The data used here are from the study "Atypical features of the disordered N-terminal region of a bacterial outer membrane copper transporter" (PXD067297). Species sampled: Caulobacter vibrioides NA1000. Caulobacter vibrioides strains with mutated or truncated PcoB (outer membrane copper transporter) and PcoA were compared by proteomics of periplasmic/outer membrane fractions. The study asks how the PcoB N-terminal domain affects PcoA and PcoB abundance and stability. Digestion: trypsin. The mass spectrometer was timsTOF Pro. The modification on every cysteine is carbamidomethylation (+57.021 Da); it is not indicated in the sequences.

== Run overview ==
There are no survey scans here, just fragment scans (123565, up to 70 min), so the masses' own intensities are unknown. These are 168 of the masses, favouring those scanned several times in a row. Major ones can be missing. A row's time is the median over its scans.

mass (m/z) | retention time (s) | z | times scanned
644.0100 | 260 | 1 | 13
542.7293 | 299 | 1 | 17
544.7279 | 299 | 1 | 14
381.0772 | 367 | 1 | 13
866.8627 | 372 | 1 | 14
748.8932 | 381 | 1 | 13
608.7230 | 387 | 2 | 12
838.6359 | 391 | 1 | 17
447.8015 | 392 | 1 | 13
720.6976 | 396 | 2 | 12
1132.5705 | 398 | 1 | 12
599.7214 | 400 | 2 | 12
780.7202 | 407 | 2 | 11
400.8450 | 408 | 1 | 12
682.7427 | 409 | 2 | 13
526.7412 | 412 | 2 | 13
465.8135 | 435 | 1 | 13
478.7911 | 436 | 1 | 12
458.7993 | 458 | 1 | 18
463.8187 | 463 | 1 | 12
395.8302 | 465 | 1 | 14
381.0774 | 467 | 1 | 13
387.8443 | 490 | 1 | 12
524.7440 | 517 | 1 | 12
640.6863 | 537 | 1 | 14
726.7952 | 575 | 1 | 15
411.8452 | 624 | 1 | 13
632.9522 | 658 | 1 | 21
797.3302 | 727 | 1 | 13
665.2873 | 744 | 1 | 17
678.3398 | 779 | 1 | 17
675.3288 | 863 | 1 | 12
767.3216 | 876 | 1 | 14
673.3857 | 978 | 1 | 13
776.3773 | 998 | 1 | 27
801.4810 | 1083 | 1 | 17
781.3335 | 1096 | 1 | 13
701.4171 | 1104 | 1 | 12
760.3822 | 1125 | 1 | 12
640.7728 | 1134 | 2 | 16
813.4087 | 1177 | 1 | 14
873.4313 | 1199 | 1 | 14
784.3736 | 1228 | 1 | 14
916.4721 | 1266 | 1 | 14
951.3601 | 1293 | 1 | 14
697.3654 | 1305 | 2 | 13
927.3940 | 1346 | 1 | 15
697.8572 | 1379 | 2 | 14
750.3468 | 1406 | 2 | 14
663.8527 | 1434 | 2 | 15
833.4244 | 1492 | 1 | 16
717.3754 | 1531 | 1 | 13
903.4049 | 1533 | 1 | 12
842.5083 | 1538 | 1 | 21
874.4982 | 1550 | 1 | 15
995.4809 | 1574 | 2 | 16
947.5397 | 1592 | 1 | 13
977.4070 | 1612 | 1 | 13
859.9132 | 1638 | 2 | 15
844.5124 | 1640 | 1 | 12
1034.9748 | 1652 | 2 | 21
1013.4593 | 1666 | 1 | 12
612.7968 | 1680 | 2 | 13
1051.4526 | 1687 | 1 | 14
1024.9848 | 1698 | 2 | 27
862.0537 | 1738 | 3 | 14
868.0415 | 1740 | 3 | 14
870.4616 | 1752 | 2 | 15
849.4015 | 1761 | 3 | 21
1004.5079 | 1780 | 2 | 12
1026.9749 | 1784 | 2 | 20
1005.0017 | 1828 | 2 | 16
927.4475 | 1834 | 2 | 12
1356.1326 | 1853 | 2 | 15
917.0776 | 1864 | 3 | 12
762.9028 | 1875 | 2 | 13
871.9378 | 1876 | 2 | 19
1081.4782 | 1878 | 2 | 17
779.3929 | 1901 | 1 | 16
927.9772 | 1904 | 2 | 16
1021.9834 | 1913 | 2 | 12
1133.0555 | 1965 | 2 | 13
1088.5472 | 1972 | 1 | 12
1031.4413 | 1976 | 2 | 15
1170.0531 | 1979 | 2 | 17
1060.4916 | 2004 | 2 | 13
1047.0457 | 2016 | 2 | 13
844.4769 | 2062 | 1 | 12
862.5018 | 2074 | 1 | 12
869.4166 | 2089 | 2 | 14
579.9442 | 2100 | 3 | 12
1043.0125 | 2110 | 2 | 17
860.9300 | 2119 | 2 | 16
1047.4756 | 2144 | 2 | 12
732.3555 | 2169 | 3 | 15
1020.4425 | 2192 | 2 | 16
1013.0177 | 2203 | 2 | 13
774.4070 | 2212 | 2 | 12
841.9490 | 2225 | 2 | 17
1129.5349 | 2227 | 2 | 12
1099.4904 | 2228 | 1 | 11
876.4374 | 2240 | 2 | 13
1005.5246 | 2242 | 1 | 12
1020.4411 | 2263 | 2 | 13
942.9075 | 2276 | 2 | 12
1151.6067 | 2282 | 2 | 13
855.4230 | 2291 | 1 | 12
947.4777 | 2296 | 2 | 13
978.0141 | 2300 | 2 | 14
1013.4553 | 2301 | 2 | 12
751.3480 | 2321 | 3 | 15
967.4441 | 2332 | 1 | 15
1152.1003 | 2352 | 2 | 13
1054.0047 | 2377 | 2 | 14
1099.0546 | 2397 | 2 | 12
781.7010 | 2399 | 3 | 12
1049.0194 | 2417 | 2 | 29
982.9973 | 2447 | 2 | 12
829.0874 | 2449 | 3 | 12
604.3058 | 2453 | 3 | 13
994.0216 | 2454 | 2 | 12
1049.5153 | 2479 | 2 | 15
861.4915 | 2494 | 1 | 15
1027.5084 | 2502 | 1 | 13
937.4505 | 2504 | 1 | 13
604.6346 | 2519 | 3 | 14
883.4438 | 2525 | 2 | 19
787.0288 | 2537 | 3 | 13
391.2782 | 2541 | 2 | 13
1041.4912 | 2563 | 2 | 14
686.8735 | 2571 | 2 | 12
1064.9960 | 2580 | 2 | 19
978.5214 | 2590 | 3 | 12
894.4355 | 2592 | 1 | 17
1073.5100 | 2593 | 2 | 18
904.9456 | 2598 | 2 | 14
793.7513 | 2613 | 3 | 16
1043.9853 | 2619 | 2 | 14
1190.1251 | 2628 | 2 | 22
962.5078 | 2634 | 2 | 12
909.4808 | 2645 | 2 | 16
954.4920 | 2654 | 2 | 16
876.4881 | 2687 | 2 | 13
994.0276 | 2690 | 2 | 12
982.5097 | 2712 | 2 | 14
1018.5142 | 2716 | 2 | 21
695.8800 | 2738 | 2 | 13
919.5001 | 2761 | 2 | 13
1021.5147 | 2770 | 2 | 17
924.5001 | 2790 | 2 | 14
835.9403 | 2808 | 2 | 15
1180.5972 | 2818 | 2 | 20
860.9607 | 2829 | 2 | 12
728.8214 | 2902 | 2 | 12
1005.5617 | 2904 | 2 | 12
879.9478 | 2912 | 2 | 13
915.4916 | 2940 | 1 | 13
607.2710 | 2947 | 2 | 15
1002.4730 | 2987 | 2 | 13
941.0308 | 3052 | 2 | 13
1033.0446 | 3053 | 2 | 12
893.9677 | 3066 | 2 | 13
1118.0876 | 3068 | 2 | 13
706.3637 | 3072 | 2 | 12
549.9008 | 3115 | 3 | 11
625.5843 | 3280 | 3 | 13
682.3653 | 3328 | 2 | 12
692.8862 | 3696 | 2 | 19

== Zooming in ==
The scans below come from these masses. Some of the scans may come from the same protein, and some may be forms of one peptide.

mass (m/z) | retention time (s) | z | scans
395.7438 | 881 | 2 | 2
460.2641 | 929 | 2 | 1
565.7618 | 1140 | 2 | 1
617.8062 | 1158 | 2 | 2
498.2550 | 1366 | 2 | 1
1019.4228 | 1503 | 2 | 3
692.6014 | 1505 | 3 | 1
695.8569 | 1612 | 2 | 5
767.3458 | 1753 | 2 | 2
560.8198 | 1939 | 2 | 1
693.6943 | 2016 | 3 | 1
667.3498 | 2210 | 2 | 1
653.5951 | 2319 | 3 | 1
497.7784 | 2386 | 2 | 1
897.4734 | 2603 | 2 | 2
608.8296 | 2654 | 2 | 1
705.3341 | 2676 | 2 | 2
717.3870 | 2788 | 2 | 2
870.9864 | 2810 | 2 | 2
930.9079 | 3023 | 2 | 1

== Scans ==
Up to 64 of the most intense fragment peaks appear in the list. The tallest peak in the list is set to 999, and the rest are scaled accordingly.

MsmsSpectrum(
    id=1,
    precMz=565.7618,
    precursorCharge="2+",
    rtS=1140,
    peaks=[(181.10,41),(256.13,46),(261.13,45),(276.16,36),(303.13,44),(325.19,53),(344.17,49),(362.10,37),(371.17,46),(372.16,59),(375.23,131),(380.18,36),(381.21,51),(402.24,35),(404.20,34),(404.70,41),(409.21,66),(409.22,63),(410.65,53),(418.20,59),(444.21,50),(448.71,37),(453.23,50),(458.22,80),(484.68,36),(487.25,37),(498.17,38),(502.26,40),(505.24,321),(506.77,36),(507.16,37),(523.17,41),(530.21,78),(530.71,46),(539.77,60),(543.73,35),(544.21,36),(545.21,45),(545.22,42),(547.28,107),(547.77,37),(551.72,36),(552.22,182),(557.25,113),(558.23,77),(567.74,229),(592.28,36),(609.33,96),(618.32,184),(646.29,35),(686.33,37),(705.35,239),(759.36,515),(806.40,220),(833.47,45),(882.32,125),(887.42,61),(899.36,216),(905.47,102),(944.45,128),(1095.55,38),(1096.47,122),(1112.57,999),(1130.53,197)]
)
Best match: WGQPDAEATR
ID confidence: almost certain
From: TonB-dependent outer membrane receptor (CCNA_01149, A0A0H3C8R7)
Interpreted peaks: 276.16 is y2 +TR | 547.28 is y5 +AEA | 759.36 is y7 +PD | 380.18 is y7 2+ | 887.42 is y8 +Q | 444.21 is y8 2+ | 944.45 is y9 +G | 372.16 is b3 +WGQ | 371.17 is y7-H2O 2+ | 344.17 is a3 | 557.25 is precursor-NH3 2+ | 1130.53 is precursor

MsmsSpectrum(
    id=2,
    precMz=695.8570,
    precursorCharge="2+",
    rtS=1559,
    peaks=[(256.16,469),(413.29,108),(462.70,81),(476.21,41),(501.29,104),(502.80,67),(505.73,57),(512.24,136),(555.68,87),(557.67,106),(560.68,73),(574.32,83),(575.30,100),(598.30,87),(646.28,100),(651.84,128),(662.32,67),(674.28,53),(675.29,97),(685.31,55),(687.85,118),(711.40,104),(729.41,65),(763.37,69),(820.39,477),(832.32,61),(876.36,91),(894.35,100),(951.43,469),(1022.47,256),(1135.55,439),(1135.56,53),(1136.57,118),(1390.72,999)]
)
Best match: ALAIAMGTSHGAYK
ID confidence: almost certain
From: Fructose-1,6-bisphosphate aldolase (CCNA_03360, A0A0H3CBD8)
Interpreted peaks: 575.30 is y5 | 662.32 is y6 +S | 763.37 is y7 +T | 820.39 is y8 +G | 951.43 is y9 +M | 1022.47 is y10 +A | 1135.56 is y11 +I | 256.16 is b3 +ALA | 729.41 is b8 | 651.84 is y13-NH3 2+ | 711.40 is b8-H2O | 1390.72 is precursor

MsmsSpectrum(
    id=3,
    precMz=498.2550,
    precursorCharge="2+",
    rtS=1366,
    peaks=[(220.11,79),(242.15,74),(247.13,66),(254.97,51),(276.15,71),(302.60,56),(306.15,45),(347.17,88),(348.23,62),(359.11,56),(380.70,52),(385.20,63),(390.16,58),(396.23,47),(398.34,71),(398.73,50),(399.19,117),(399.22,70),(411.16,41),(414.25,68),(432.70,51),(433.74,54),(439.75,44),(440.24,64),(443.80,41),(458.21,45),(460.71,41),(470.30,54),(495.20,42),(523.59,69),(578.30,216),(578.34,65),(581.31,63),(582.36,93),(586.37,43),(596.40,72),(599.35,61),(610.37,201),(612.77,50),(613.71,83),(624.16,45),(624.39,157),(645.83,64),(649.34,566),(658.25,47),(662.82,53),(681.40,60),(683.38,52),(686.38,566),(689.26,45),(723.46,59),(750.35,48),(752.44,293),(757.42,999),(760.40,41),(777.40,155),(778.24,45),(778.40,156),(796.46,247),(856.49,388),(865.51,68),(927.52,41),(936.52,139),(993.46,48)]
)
Best match: FAQAGFAGAR
ID confidence: more likely than not
From: TetR-family transcriptional regulator (CCNA_02691, A0A0H3CAH4), if the peptide is right
Interpreted peaks: 578.30 is y6 | 649.34 is y7 +A | 777.40 is y8 +Q | 347.17 is b3 +FAQ | 750.35 is b8 | 458.21 is b5-NH3 | 778.40 is y8 iso1

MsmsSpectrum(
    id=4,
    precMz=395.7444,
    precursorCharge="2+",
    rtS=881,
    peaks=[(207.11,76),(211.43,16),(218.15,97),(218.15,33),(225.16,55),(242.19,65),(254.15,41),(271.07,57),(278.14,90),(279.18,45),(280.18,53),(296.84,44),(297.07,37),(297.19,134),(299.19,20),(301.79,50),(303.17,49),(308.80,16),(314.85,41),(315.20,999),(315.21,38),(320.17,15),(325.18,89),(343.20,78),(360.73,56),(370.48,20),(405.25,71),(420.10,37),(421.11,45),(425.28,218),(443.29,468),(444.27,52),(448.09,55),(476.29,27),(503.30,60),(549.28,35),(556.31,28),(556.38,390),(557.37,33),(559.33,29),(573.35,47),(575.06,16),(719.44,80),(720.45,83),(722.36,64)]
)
Best match: AYLKPAK
ID confidence: almost certain
From: Fructose-1,6-bisphosphate aldolase (CCNA_03360, A0A0H3CBD8)
Interpreted peaks: 218.15 is y2 +AK | 315.20 is y3 +P | 443.29 is y4 +K | 556.38 is y5 +L | 719.44 is y6 +Y | 476.29 is b4 | 573.35 is b5 +P | 556.31 is b5-NH3 | 207.11 is a2 | 242.19 is int LK | 405.25 is int YLK

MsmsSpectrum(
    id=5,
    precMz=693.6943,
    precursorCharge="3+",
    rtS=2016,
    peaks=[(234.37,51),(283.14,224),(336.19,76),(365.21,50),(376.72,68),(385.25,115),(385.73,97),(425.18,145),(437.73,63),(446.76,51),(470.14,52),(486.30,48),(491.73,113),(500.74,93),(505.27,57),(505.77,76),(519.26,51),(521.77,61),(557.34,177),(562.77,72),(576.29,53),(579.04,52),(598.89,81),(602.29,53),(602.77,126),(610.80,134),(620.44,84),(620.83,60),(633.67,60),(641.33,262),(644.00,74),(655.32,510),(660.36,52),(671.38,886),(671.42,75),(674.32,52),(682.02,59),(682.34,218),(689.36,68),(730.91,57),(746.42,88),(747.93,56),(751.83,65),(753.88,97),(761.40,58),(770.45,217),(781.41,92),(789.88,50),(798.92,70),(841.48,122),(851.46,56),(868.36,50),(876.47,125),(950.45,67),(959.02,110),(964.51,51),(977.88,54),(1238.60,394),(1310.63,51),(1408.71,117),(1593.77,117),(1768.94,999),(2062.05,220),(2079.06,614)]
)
Best match: YFNYRPPVSNAVNATPIR
ID confidence: almost certain
From: TonB-dependent outer membrane receptor (CCNA_01149, A0A0H3C8R7)
Interpreted peaks: 385.25 is y3 +PIR | 486.30 is y4 +T | 557.34 is y5 +A | 671.38 is y6 +N | 336.19 is y6 2+ | 770.45 is y7 +V | 385.73 is y7 2+ | 841.48 is y8 +A | 746.42 is y14 2+ | 1768.94 is y16 +NY | 425.18 is b3 +YFN | 519.26 is b8 2+ | 562.77 is b9 2+ +S | 1238.60 is b10 +N | 655.32 is b11 2+ +A | 1408.71 is b12 +V | 1593.77 is b14 +NA | 376.72 is y7-H2O 2+ | 876.47 is y16-NH3 2+ | 610.80 is b10-H2O 2+ | 283.14 is a2

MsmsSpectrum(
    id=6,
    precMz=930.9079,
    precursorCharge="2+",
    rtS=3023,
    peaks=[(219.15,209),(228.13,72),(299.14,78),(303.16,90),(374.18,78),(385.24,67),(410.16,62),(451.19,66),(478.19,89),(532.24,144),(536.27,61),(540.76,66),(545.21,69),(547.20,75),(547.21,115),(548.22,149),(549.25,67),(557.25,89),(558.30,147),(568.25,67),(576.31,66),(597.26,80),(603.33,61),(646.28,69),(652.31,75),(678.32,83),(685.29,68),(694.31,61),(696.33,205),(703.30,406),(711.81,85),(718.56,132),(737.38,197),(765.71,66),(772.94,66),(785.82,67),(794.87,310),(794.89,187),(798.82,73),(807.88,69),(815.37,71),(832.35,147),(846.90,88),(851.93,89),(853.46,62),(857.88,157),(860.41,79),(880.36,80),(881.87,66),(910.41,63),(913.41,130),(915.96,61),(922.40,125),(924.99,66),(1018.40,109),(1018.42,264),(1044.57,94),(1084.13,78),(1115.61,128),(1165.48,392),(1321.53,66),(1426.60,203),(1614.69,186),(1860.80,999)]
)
Best match: VFSTNFFDAEGVHDFE
ID confidence: almost certain
From: TonB-dependent outer membrane receptor (CCNA_01149, A0A0H3C8R7)
Interpreted peaks: 410.16 is y3 +DFE | 547.21 is y4 +H | 646.28 is y5 +V | 703.30 is y6 +G | 832.35 is y7 +E | 1018.42 is y9 +DA | 1165.48 is y10 +F | 1426.60 is y12 +NF | 1614.69 is y14 +ST | 696.33 is b6 | 685.29 is y6-H2O | 798.82 is y14-H2O 2+ | 532.24 is b5-NH3 | 678.32 is b6-H2O | 219.15 is a2 | 922.40 is precursor-NH3 2+ | 1860.80 is precursor

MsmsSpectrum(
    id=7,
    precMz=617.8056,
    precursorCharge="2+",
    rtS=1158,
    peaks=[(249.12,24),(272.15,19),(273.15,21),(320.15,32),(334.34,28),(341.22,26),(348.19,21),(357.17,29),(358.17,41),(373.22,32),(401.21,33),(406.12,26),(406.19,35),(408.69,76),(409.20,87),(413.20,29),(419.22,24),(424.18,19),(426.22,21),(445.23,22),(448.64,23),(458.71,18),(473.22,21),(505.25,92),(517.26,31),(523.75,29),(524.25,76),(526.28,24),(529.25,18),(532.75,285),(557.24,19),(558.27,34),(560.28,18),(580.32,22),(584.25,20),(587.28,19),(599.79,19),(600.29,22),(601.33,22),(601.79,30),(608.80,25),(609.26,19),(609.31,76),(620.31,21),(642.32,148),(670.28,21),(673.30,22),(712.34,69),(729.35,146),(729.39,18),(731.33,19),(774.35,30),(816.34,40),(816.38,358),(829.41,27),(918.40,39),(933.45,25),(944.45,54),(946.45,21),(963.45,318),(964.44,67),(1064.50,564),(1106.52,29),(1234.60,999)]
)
Best match: AVTFSSHVDGSK
ID confidence: almost certain
From: Queuine tRNA-ribosyltransferase (tgt, Q9A7Y1)
Interpreted peaks: 406.19 is y4 | 642.32 is y6 +HV | 729.35 is y7 +S | 816.38 is y8 +S | 408.69 is y8 2+ | 963.45 is y9 +F | 1064.50 is y10 +T | 532.75 is y10 2+ | 419.22 is b4 | 829.41 is b8 | 944.45 is b9 +D | 273.15 is y3-H2O | 473.22 is y9-H2O 2+ | 523.75 is y10-H2O 2+ | 401.21 is b4-H2O | 712.34 is b7-H2O | 608.80 is precursor-H2O 2+ | 1234.60 is precursor | 249.12 is int TF | 348.19 is int VTF

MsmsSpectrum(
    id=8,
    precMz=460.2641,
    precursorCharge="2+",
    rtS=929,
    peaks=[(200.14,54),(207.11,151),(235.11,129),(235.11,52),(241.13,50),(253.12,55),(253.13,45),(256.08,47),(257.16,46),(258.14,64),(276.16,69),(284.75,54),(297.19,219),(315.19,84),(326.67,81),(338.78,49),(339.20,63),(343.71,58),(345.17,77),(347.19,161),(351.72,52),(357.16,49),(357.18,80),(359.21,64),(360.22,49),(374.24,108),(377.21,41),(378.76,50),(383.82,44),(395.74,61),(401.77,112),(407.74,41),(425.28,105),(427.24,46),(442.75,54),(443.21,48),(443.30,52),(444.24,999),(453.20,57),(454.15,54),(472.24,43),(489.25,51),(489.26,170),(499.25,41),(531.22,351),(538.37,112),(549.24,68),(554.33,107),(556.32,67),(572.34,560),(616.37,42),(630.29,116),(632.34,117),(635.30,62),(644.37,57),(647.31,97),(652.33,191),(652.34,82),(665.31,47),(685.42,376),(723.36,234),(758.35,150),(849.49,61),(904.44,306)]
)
Relative to scan 4, this peptide measures about 129.04 Da heavier. Shifted by that mass: that scan's y2 to 347.19 (y3 here), y3 to 444.24 (y4 here), y4 to 572.34 (y5 here), y5 to 685.42 (y6 here).
Best match: AYLKPAKE
ID confidence: almost certain
From: Fructose-1,6-bisphosphate aldolase (CCNA_03360, A0A0H3CBD8)
Interpreted peaks: 347.19 is y3 +AKE | 444.24 is y4 +P | 572.34 is y5 +K | 685.42 is y6 +L | 235.11 is b2 +AY | 258.14 is y2-H2O | 554.33 is y5-H2O | 207.11 is a2 | 297.19 is int KPA | 425.28 is int KPAK

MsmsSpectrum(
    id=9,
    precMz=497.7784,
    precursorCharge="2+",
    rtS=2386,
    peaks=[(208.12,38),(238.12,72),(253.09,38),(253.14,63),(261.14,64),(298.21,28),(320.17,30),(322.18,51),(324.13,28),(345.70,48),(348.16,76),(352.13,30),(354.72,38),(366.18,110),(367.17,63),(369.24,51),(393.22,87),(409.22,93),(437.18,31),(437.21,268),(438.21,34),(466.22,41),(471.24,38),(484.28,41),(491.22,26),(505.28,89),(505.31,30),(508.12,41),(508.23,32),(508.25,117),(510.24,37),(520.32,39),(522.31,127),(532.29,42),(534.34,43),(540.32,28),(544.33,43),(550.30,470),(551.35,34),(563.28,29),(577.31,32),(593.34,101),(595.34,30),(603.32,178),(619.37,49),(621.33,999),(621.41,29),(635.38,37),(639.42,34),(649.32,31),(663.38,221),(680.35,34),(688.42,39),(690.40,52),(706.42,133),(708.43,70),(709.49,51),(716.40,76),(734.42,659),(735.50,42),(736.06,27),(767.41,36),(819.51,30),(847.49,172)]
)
Best match: LDHALALLE
ID confidence: almost certain
From: TetR-family transcriptional regulator (CCNA_02691, A0A0H3CAH4)
Interpreted peaks: 261.14 is y2 +LE | 366.18 is b3 +LDH | 437.21 is b4 +A | 550.30 is b5 +L | 621.33 is b6 +A | 734.42 is b7 +L | 847.49 is b8 +L | 348.16 is b3-H2O | 603.32 is b6-H2O | 409.22 is a4 | 522.31 is a5 | 593.34 is a6 | 706.42 is a7 | 819.51 is a8 | 253.09 is int DH | 298.21 is int LAL | 324.13 is int DHA | 393.22 is int HALA

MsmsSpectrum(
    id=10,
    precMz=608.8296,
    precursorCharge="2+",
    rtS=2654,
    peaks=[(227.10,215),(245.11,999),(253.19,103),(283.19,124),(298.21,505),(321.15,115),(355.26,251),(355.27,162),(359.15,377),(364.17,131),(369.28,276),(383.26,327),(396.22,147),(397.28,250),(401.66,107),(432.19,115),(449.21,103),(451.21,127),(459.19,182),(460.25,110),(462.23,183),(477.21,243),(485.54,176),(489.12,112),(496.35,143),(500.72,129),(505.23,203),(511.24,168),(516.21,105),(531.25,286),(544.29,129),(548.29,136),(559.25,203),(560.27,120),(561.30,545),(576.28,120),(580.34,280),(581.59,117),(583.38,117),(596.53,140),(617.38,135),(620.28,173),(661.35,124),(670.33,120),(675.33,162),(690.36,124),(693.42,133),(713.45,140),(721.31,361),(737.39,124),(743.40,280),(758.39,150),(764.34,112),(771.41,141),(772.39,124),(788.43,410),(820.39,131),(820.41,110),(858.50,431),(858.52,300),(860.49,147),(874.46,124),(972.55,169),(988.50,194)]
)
Best match: IAIVVSQFNPE
ID confidence: almost certain
From: 6,7-dimethyl-8-ribityllumazine synthase 1 (ribH1, Q9A9S4)
Interpreted peaks: 245.11 is y2 +PE | 359.15 is y3 +N | 721.31 is y6 +SQF | 820.39 is y7 +V | 298.21 is b3 +IAI | 397.28 is b4 +V | 496.35 is b5 +V | 583.38 is b6 +S | 858.50 is b8 +QF | 972.55 is b9 +N | 227.10 is y2-H2O | 693.42 is b7-H2O | 369.28 is a4 | 383.26 is int AIVV | 462.23 is int VSQF | 477.21 is int SQFN

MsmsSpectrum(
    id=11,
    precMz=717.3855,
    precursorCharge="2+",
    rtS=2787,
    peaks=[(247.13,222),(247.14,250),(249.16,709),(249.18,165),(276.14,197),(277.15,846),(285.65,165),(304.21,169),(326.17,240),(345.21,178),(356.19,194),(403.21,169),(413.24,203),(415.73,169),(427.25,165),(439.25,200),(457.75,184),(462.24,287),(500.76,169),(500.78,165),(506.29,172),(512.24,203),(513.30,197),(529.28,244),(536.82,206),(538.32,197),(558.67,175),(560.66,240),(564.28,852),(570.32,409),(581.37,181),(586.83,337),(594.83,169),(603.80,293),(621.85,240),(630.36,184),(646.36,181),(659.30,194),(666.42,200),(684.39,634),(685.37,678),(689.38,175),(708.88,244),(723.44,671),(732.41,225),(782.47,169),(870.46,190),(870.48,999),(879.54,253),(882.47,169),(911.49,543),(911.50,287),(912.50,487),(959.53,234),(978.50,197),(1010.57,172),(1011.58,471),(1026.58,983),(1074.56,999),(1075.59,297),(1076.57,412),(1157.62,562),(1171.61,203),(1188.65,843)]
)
Best match: YLMGVGKPIDLVE
ID confidence: almost certain
From: Queuine tRNA-ribosyltransferase (tgt, Q9A7Y1)
Interpreted peaks: 247.13 is y2 +VE | 685.37 is y6 | 870.48 is y8 +GK | 1026.58 is y10 +GV | 1157.62 is y11 +M | 277.15 is b2 +YL | 564.28 is b5 +MGV | 959.53 is b9 | 1074.56 is b10 +D | 249.16 is a2 | 326.17 is int PID | 439.25 is int PIDL

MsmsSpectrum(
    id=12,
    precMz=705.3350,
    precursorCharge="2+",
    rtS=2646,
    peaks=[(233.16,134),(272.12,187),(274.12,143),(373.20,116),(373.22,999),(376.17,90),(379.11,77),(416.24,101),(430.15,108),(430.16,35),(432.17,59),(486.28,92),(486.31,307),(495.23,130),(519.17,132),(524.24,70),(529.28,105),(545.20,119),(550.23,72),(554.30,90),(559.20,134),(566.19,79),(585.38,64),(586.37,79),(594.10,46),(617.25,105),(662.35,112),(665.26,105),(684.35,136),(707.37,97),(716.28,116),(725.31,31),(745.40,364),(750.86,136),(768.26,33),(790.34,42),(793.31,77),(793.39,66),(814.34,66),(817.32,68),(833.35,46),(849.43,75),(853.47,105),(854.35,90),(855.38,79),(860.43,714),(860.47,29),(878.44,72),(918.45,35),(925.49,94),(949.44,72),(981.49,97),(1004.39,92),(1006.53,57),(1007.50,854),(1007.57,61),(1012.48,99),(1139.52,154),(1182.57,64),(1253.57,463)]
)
Best match: GVDMFDCVLPTR
ID confidence: almost certain
From: Queuine tRNA-ribosyltransferase (tgt, Q9A7Y1)
Interpreted peaks: 373.22 is y3 +PTR | 486.31 is y4 +L | 585.38 is y5 +V | 745.40 is y6 +C | 373.20 is y6 2+ | 860.43 is y7 +D | 1007.50 is y8 +F | 1253.57 is y10 +DM | 272.12 is b3 +GVD | 550.23 is b5 +MF | 665.26 is b6 +D

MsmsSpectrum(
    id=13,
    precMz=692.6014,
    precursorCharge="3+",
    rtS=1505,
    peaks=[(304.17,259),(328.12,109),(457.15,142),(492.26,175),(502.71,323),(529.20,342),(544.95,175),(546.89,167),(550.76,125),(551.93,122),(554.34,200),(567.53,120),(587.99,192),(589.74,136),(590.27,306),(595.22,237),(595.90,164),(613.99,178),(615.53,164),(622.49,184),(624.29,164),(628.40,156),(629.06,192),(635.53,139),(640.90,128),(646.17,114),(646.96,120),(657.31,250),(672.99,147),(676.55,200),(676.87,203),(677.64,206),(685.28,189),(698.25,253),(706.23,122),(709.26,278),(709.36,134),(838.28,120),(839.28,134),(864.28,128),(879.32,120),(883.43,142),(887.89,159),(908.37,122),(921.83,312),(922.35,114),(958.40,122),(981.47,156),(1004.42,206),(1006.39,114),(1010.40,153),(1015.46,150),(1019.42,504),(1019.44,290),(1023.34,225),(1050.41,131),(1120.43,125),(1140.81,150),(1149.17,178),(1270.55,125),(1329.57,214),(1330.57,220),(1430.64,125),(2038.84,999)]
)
Best match: YAEDETPLDPDSDCPASR and a potassium ion in place of a proton (+37.956 Da), position not fixed by the fragments
ID confidence: about even
From: Queuine tRNA-ribosyltransferase (tgt, Q9A7Y1), if the peptide is right
Interpreted peaks: 590.27 is y5 | 1004.42 is y9 | 502.71 is y9 2+ | 1329.57 is y12 +PLD | 1430.64 is y13 +T | 646.17 is b5 | 1330.57 is y12 iso1

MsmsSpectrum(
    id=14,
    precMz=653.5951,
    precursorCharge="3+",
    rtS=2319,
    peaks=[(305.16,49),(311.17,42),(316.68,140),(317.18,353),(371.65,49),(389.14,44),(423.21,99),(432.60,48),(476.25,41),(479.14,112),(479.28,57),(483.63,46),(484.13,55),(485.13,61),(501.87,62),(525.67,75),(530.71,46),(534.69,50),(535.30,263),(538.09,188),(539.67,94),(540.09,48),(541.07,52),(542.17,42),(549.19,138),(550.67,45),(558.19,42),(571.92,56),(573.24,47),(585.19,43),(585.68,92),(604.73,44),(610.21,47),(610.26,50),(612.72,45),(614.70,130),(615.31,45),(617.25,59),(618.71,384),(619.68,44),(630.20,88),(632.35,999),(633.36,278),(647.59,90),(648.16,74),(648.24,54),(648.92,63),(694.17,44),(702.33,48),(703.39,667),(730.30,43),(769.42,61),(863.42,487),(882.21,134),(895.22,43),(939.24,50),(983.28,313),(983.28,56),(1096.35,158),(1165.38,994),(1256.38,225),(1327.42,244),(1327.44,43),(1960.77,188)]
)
Best match: not identified

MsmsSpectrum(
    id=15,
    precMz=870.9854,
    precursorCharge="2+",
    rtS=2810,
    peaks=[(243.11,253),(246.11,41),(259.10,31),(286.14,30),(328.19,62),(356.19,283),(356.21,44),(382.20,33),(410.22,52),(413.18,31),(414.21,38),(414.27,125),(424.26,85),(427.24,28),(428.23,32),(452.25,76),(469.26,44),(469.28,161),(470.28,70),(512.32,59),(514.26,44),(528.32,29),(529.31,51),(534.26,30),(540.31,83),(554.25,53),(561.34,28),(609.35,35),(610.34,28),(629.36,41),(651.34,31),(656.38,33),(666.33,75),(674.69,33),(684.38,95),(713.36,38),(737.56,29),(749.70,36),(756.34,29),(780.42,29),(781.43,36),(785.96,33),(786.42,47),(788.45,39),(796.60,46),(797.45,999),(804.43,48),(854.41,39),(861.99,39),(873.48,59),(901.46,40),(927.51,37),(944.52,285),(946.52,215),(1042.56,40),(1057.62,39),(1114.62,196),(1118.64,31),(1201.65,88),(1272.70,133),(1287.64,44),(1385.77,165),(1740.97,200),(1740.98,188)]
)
Best match: NGAIIASGLFPATNPVAK
ID confidence: almost certain
From: TonB-dependent outer membrane receptor (CCNA_01149, A0A0H3C8R7)
Interpreted peaks: 414.27 is y4 | 528.32 is y5 +N | 629.36 is y6 +T | 1057.62 is y10 | 529.31 is y10 2+ | 1114.62 is y11 +G | 1201.65 is y12 +S | 1272.70 is y13 +A | 1385.77 is y14 +I | 243.11 is b3 +NGA | 356.19 is b4 +I | 469.28 is b5 +I | 540.31 is b6 +A | 684.38 is b8 +SG | 797.45 is b9 +L | 944.52 is b10 +F | 452.25 is b5-NH3 | 780.42 is b9-NH3 | 927.51 is b10-NH3 | 656.38 is a8 | 861.99 is precursor-H2O 2+ | 1740.97 is precursor

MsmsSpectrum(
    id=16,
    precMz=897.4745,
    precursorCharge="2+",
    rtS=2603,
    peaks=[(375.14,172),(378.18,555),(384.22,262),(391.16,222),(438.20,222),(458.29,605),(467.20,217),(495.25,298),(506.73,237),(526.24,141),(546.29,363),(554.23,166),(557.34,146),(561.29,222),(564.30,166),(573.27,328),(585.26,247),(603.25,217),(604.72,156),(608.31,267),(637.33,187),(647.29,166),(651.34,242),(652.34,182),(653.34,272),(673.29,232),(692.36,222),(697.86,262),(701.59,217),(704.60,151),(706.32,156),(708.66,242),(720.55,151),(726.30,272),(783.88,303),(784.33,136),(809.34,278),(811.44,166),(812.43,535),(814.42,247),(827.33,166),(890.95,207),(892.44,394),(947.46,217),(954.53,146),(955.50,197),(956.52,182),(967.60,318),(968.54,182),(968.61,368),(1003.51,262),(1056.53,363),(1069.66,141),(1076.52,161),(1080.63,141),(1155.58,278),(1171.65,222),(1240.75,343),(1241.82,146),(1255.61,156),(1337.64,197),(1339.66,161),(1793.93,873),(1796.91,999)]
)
Best match: DQFYATTPITVTPAIR
ID confidence: highly likely
From: TonB-dependent outer membrane receptor (CCNA_01149, A0A0H3C8R7)
Interpreted peaks: 557.34 is y5 | 967.60 is y9 | 1240.75 is y12 +ATT | 391.16 is b3 +DQF | 554.23 is b4 +Y | 726.30 is b6 +AT | 809.34 is b7-H2O | 968.61 is y9 iso1

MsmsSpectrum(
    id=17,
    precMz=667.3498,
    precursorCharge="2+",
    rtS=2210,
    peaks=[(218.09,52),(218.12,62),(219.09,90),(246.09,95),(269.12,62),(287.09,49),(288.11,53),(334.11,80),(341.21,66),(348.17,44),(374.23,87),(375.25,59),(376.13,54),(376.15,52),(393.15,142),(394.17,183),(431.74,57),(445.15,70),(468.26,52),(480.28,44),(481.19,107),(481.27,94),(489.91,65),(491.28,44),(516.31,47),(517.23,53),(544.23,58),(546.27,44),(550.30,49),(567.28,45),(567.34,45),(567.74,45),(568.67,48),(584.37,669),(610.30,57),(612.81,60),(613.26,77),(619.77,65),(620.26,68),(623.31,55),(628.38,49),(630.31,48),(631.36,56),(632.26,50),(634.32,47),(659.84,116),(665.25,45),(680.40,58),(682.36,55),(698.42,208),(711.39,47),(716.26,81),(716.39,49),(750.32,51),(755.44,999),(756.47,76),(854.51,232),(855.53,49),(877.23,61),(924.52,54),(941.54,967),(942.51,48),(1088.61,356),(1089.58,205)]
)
Best match: NMFSVGNPIVQK
ID confidence: almost certain
From: TonB-dependent outer membrane receptor (CCNA_01149, A0A0H3C8R7)
Interpreted peaks: 584.37 is y5 | 698.42 is y6 +N | 755.44 is y7 +G | 854.51 is y8 +V | 941.54 is y9 +S | 1088.61 is y10 +F | 246.09 is b2 +NM | 393.15 is b3 +F | 750.32 is b7 | 567.34 is y5-NH3 | 924.52 is y9-NH3 | 376.13 is b3-NH3 | 218.09 is a2 | 269.12 is int GNP

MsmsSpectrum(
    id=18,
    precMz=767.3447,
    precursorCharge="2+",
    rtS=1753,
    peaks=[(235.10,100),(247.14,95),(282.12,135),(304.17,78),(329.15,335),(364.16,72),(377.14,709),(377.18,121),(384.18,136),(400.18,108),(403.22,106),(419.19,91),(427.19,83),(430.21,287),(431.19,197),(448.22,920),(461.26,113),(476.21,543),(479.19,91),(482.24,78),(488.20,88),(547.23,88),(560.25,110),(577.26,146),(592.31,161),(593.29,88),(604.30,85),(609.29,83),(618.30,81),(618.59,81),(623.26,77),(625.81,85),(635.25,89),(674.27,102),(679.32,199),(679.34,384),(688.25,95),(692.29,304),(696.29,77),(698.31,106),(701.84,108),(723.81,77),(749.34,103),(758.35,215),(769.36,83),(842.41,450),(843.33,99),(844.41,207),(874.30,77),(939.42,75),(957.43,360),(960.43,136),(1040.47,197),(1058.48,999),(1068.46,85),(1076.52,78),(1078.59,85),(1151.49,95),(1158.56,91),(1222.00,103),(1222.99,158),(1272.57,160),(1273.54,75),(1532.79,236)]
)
Best match: FGGDVTDYSMTGGVK
ID confidence: almost certain
From: TonB-dependent outer membrane receptor (CCNA_01149, A0A0H3C8R7)
Interpreted peaks: 592.31 is y6 | 679.34 is y7 +S | 842.41 is y8 +Y | 957.43 is y9 +D | 1058.48 is y10 +T | 1272.57 is y12 +DV | 377.14 is b4 | 476.21 is b5 +V | 577.26 is b6 +T | 692.29 is b7 +D | 939.42 is y9-H2O | 1040.47 is y10-H2O | 674.27 is b7-H2O | 448.22 is a5 | 758.35 is precursor-H2O 2+ | 329.15 is int GGDV

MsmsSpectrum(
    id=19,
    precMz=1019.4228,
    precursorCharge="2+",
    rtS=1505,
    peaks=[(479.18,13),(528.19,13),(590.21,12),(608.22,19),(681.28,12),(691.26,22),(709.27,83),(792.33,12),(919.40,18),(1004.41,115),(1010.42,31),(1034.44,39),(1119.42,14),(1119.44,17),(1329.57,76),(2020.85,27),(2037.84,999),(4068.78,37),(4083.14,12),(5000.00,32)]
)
Best match: YAEDETPLDPDSDCPASR
ID confidence: highly likely
From: Queuine tRNA-ribosyltransferase (tgt, Q9A7Y1)
Interpreted peaks: 792.33 is y7 | 1004.41 is y9 +PD | 1119.44 is y10 +D | 1329.57 is y12 +PL | 479.18 is b4 | 608.22 is b5 +E | 709.27 is b6 +T | 919.40 is b8 +PL | 1034.44 is b9 +D | 590.21 is b5-H2O | 691.26 is b6-H2O | 681.28 is a6 | 1010.42 is precursor-H2O 2+ | 2037.84 is precursor

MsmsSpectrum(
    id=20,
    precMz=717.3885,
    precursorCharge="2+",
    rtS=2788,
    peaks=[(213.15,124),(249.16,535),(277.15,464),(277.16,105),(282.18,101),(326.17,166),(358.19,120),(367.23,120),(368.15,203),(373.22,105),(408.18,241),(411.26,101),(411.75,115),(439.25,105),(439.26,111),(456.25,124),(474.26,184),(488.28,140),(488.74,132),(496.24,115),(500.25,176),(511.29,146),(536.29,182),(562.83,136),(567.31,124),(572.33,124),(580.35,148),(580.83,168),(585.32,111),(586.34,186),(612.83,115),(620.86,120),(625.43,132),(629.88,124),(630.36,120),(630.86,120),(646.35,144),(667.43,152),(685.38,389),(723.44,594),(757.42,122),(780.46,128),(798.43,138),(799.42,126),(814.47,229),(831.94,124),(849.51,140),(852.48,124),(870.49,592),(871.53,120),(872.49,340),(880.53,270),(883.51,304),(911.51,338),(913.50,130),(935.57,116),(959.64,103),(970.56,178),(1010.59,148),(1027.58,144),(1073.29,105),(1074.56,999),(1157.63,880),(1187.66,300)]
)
Same precursor as scan 11 and at about the same time. Recurring here: scan 11's b2, b10, y6, y8 and y11.
Best match: YLMGVGKPIDLVE
ID confidence: more likely than not
From: Queuine tRNA-ribosyltransferase (tgt, Q9A7Y1), if the peptide is right
Interpreted peaks: 685.38 is y6 | 870.49 is y8 +GK | 1157.63 is y11 +MGV | 277.15 is b2 +YL | 1074.56 is b10 | 1187.66 is b11 +L | 852.48 is y8-H2O | 585.32 is b11-H2O 2+ | 249.16 is a2 | 326.17 is int PID

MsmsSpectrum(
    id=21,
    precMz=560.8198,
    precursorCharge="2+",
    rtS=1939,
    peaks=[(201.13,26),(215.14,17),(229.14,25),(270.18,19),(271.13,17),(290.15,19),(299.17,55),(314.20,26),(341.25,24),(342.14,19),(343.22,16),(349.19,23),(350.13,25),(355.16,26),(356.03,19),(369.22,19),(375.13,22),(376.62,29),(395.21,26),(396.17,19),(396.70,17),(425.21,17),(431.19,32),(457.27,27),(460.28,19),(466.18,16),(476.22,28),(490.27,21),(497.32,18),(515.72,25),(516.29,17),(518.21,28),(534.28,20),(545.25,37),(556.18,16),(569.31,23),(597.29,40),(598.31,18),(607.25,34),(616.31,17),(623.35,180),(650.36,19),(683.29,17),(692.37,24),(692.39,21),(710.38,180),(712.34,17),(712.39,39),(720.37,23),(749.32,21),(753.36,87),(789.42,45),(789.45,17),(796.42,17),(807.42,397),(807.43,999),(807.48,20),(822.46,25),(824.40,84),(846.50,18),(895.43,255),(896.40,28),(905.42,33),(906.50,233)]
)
Best match: TLVPSYTLAR
ID confidence: almost certain
From: TonB-dependent outer membrane receptor (CCNA_01149, A0A0H3C8R7)
Interpreted peaks: 460.28 is y4 | 623.35 is y5 +Y | 710.38 is y6 +S | 807.43 is y7 +P | 906.50 is y8 +V | 692.37 is y6-H2O | 789.42 is y7-H2O | 395.21 is y7-H2O 2+

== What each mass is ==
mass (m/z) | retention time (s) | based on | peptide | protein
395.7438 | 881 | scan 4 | AYLKPAK | Fructose-1,6-bisphosphate aldolase (A0A0H3CBD8)
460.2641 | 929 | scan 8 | AYLKPAKE | Fructose-1,6-bisphosphate aldolase (A0A0H3CBD8)
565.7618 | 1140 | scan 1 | WGQPDAEATR | TonB-dependent outer membrane receptor (A0A0H3C8R7)
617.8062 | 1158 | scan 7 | AVTFSSHVDGSK | tgt
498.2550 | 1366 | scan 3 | FAQAGFAGAR (uncertain) | TetR-family transcriptional regulator (A0A0H3CAH4), if the peptide is right
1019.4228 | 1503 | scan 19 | YAEDETPLDPDSDCPASR | tgt
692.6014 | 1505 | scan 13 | YAEDETPLDPDSDCPASR with a potassium ion in place of a proton (+37.956 Da); the site is not settled (only a guess) | tgt, if the peptide is right
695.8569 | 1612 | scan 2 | ALAIAMGTSHGAYK | Fructose-1,6-bisphosphate aldolase (A0A0H3CBD8)
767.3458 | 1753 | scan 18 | FGGDVTDYSMTGGVK | TonB-dependent outer membrane receptor (A0A0H3C8R7)
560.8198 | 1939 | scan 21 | TLVPSYTLAR | TonB-dependent outer membrane receptor (A0A0H3C8R7)
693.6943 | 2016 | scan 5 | YFNYRPPVSNAVNATPIR | TonB-dependent outer membrane receptor (A0A0H3C8R7)
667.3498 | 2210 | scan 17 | NMFSVGNPIVQK | TonB-dependent outer membrane receptor (A0A0H3C8R7)
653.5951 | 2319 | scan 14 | unassigned | -
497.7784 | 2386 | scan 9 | LDHALALLE | TetR-family transcriptional regulator (A0A0H3CAH4)
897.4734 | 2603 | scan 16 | DQFYATTPITVTPAIR | TonB-dependent outer membrane receptor (A0A0H3C8R7)
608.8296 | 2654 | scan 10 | IAIVVSQFNPE | ribH1
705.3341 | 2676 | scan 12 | GVDMFDCVLPTR | tgt
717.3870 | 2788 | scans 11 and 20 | YLMGVGKPIDLVE | tgt
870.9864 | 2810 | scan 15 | NGAIIASGLFPATNPVAK | TonB-dependent outer membrane receptor (A0A0H3C8R7)
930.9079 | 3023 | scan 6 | VFSTNFFDAEGVHDFE | TonB-dependent outer membrane receptor (A0A0H3C8R7)

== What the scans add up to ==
- Scans 1, 5, 6, 15, 16, 17, 18 and 21: 8 peptides of TonB-dependent outer membrane receptor (CCNA_01149, A0A0H3C8R7). These scans cover residues 91-100, 278-287, 316-333, 354-368, 615-632, 672-687, 750-765 and 798-809 of its 878 residues.
- Scans 2, 4 and 8: 3 peptides of Fructose-1,6-bisphosphate aldolase (CCNA_03360, A0A0H3CBD8). These scans cover residues 189-202 and 303-310 of its 363 residues.
- Scans 7, 11, 12 and 19: 4 peptides of Queuine tRNA-ribosyltransferase (tgt, Q9A7Y1). These scans cover residues 111-122, 245-257, 262-273 and 294-311 of its 371 residues. Scans 13 and 20 may belong here too.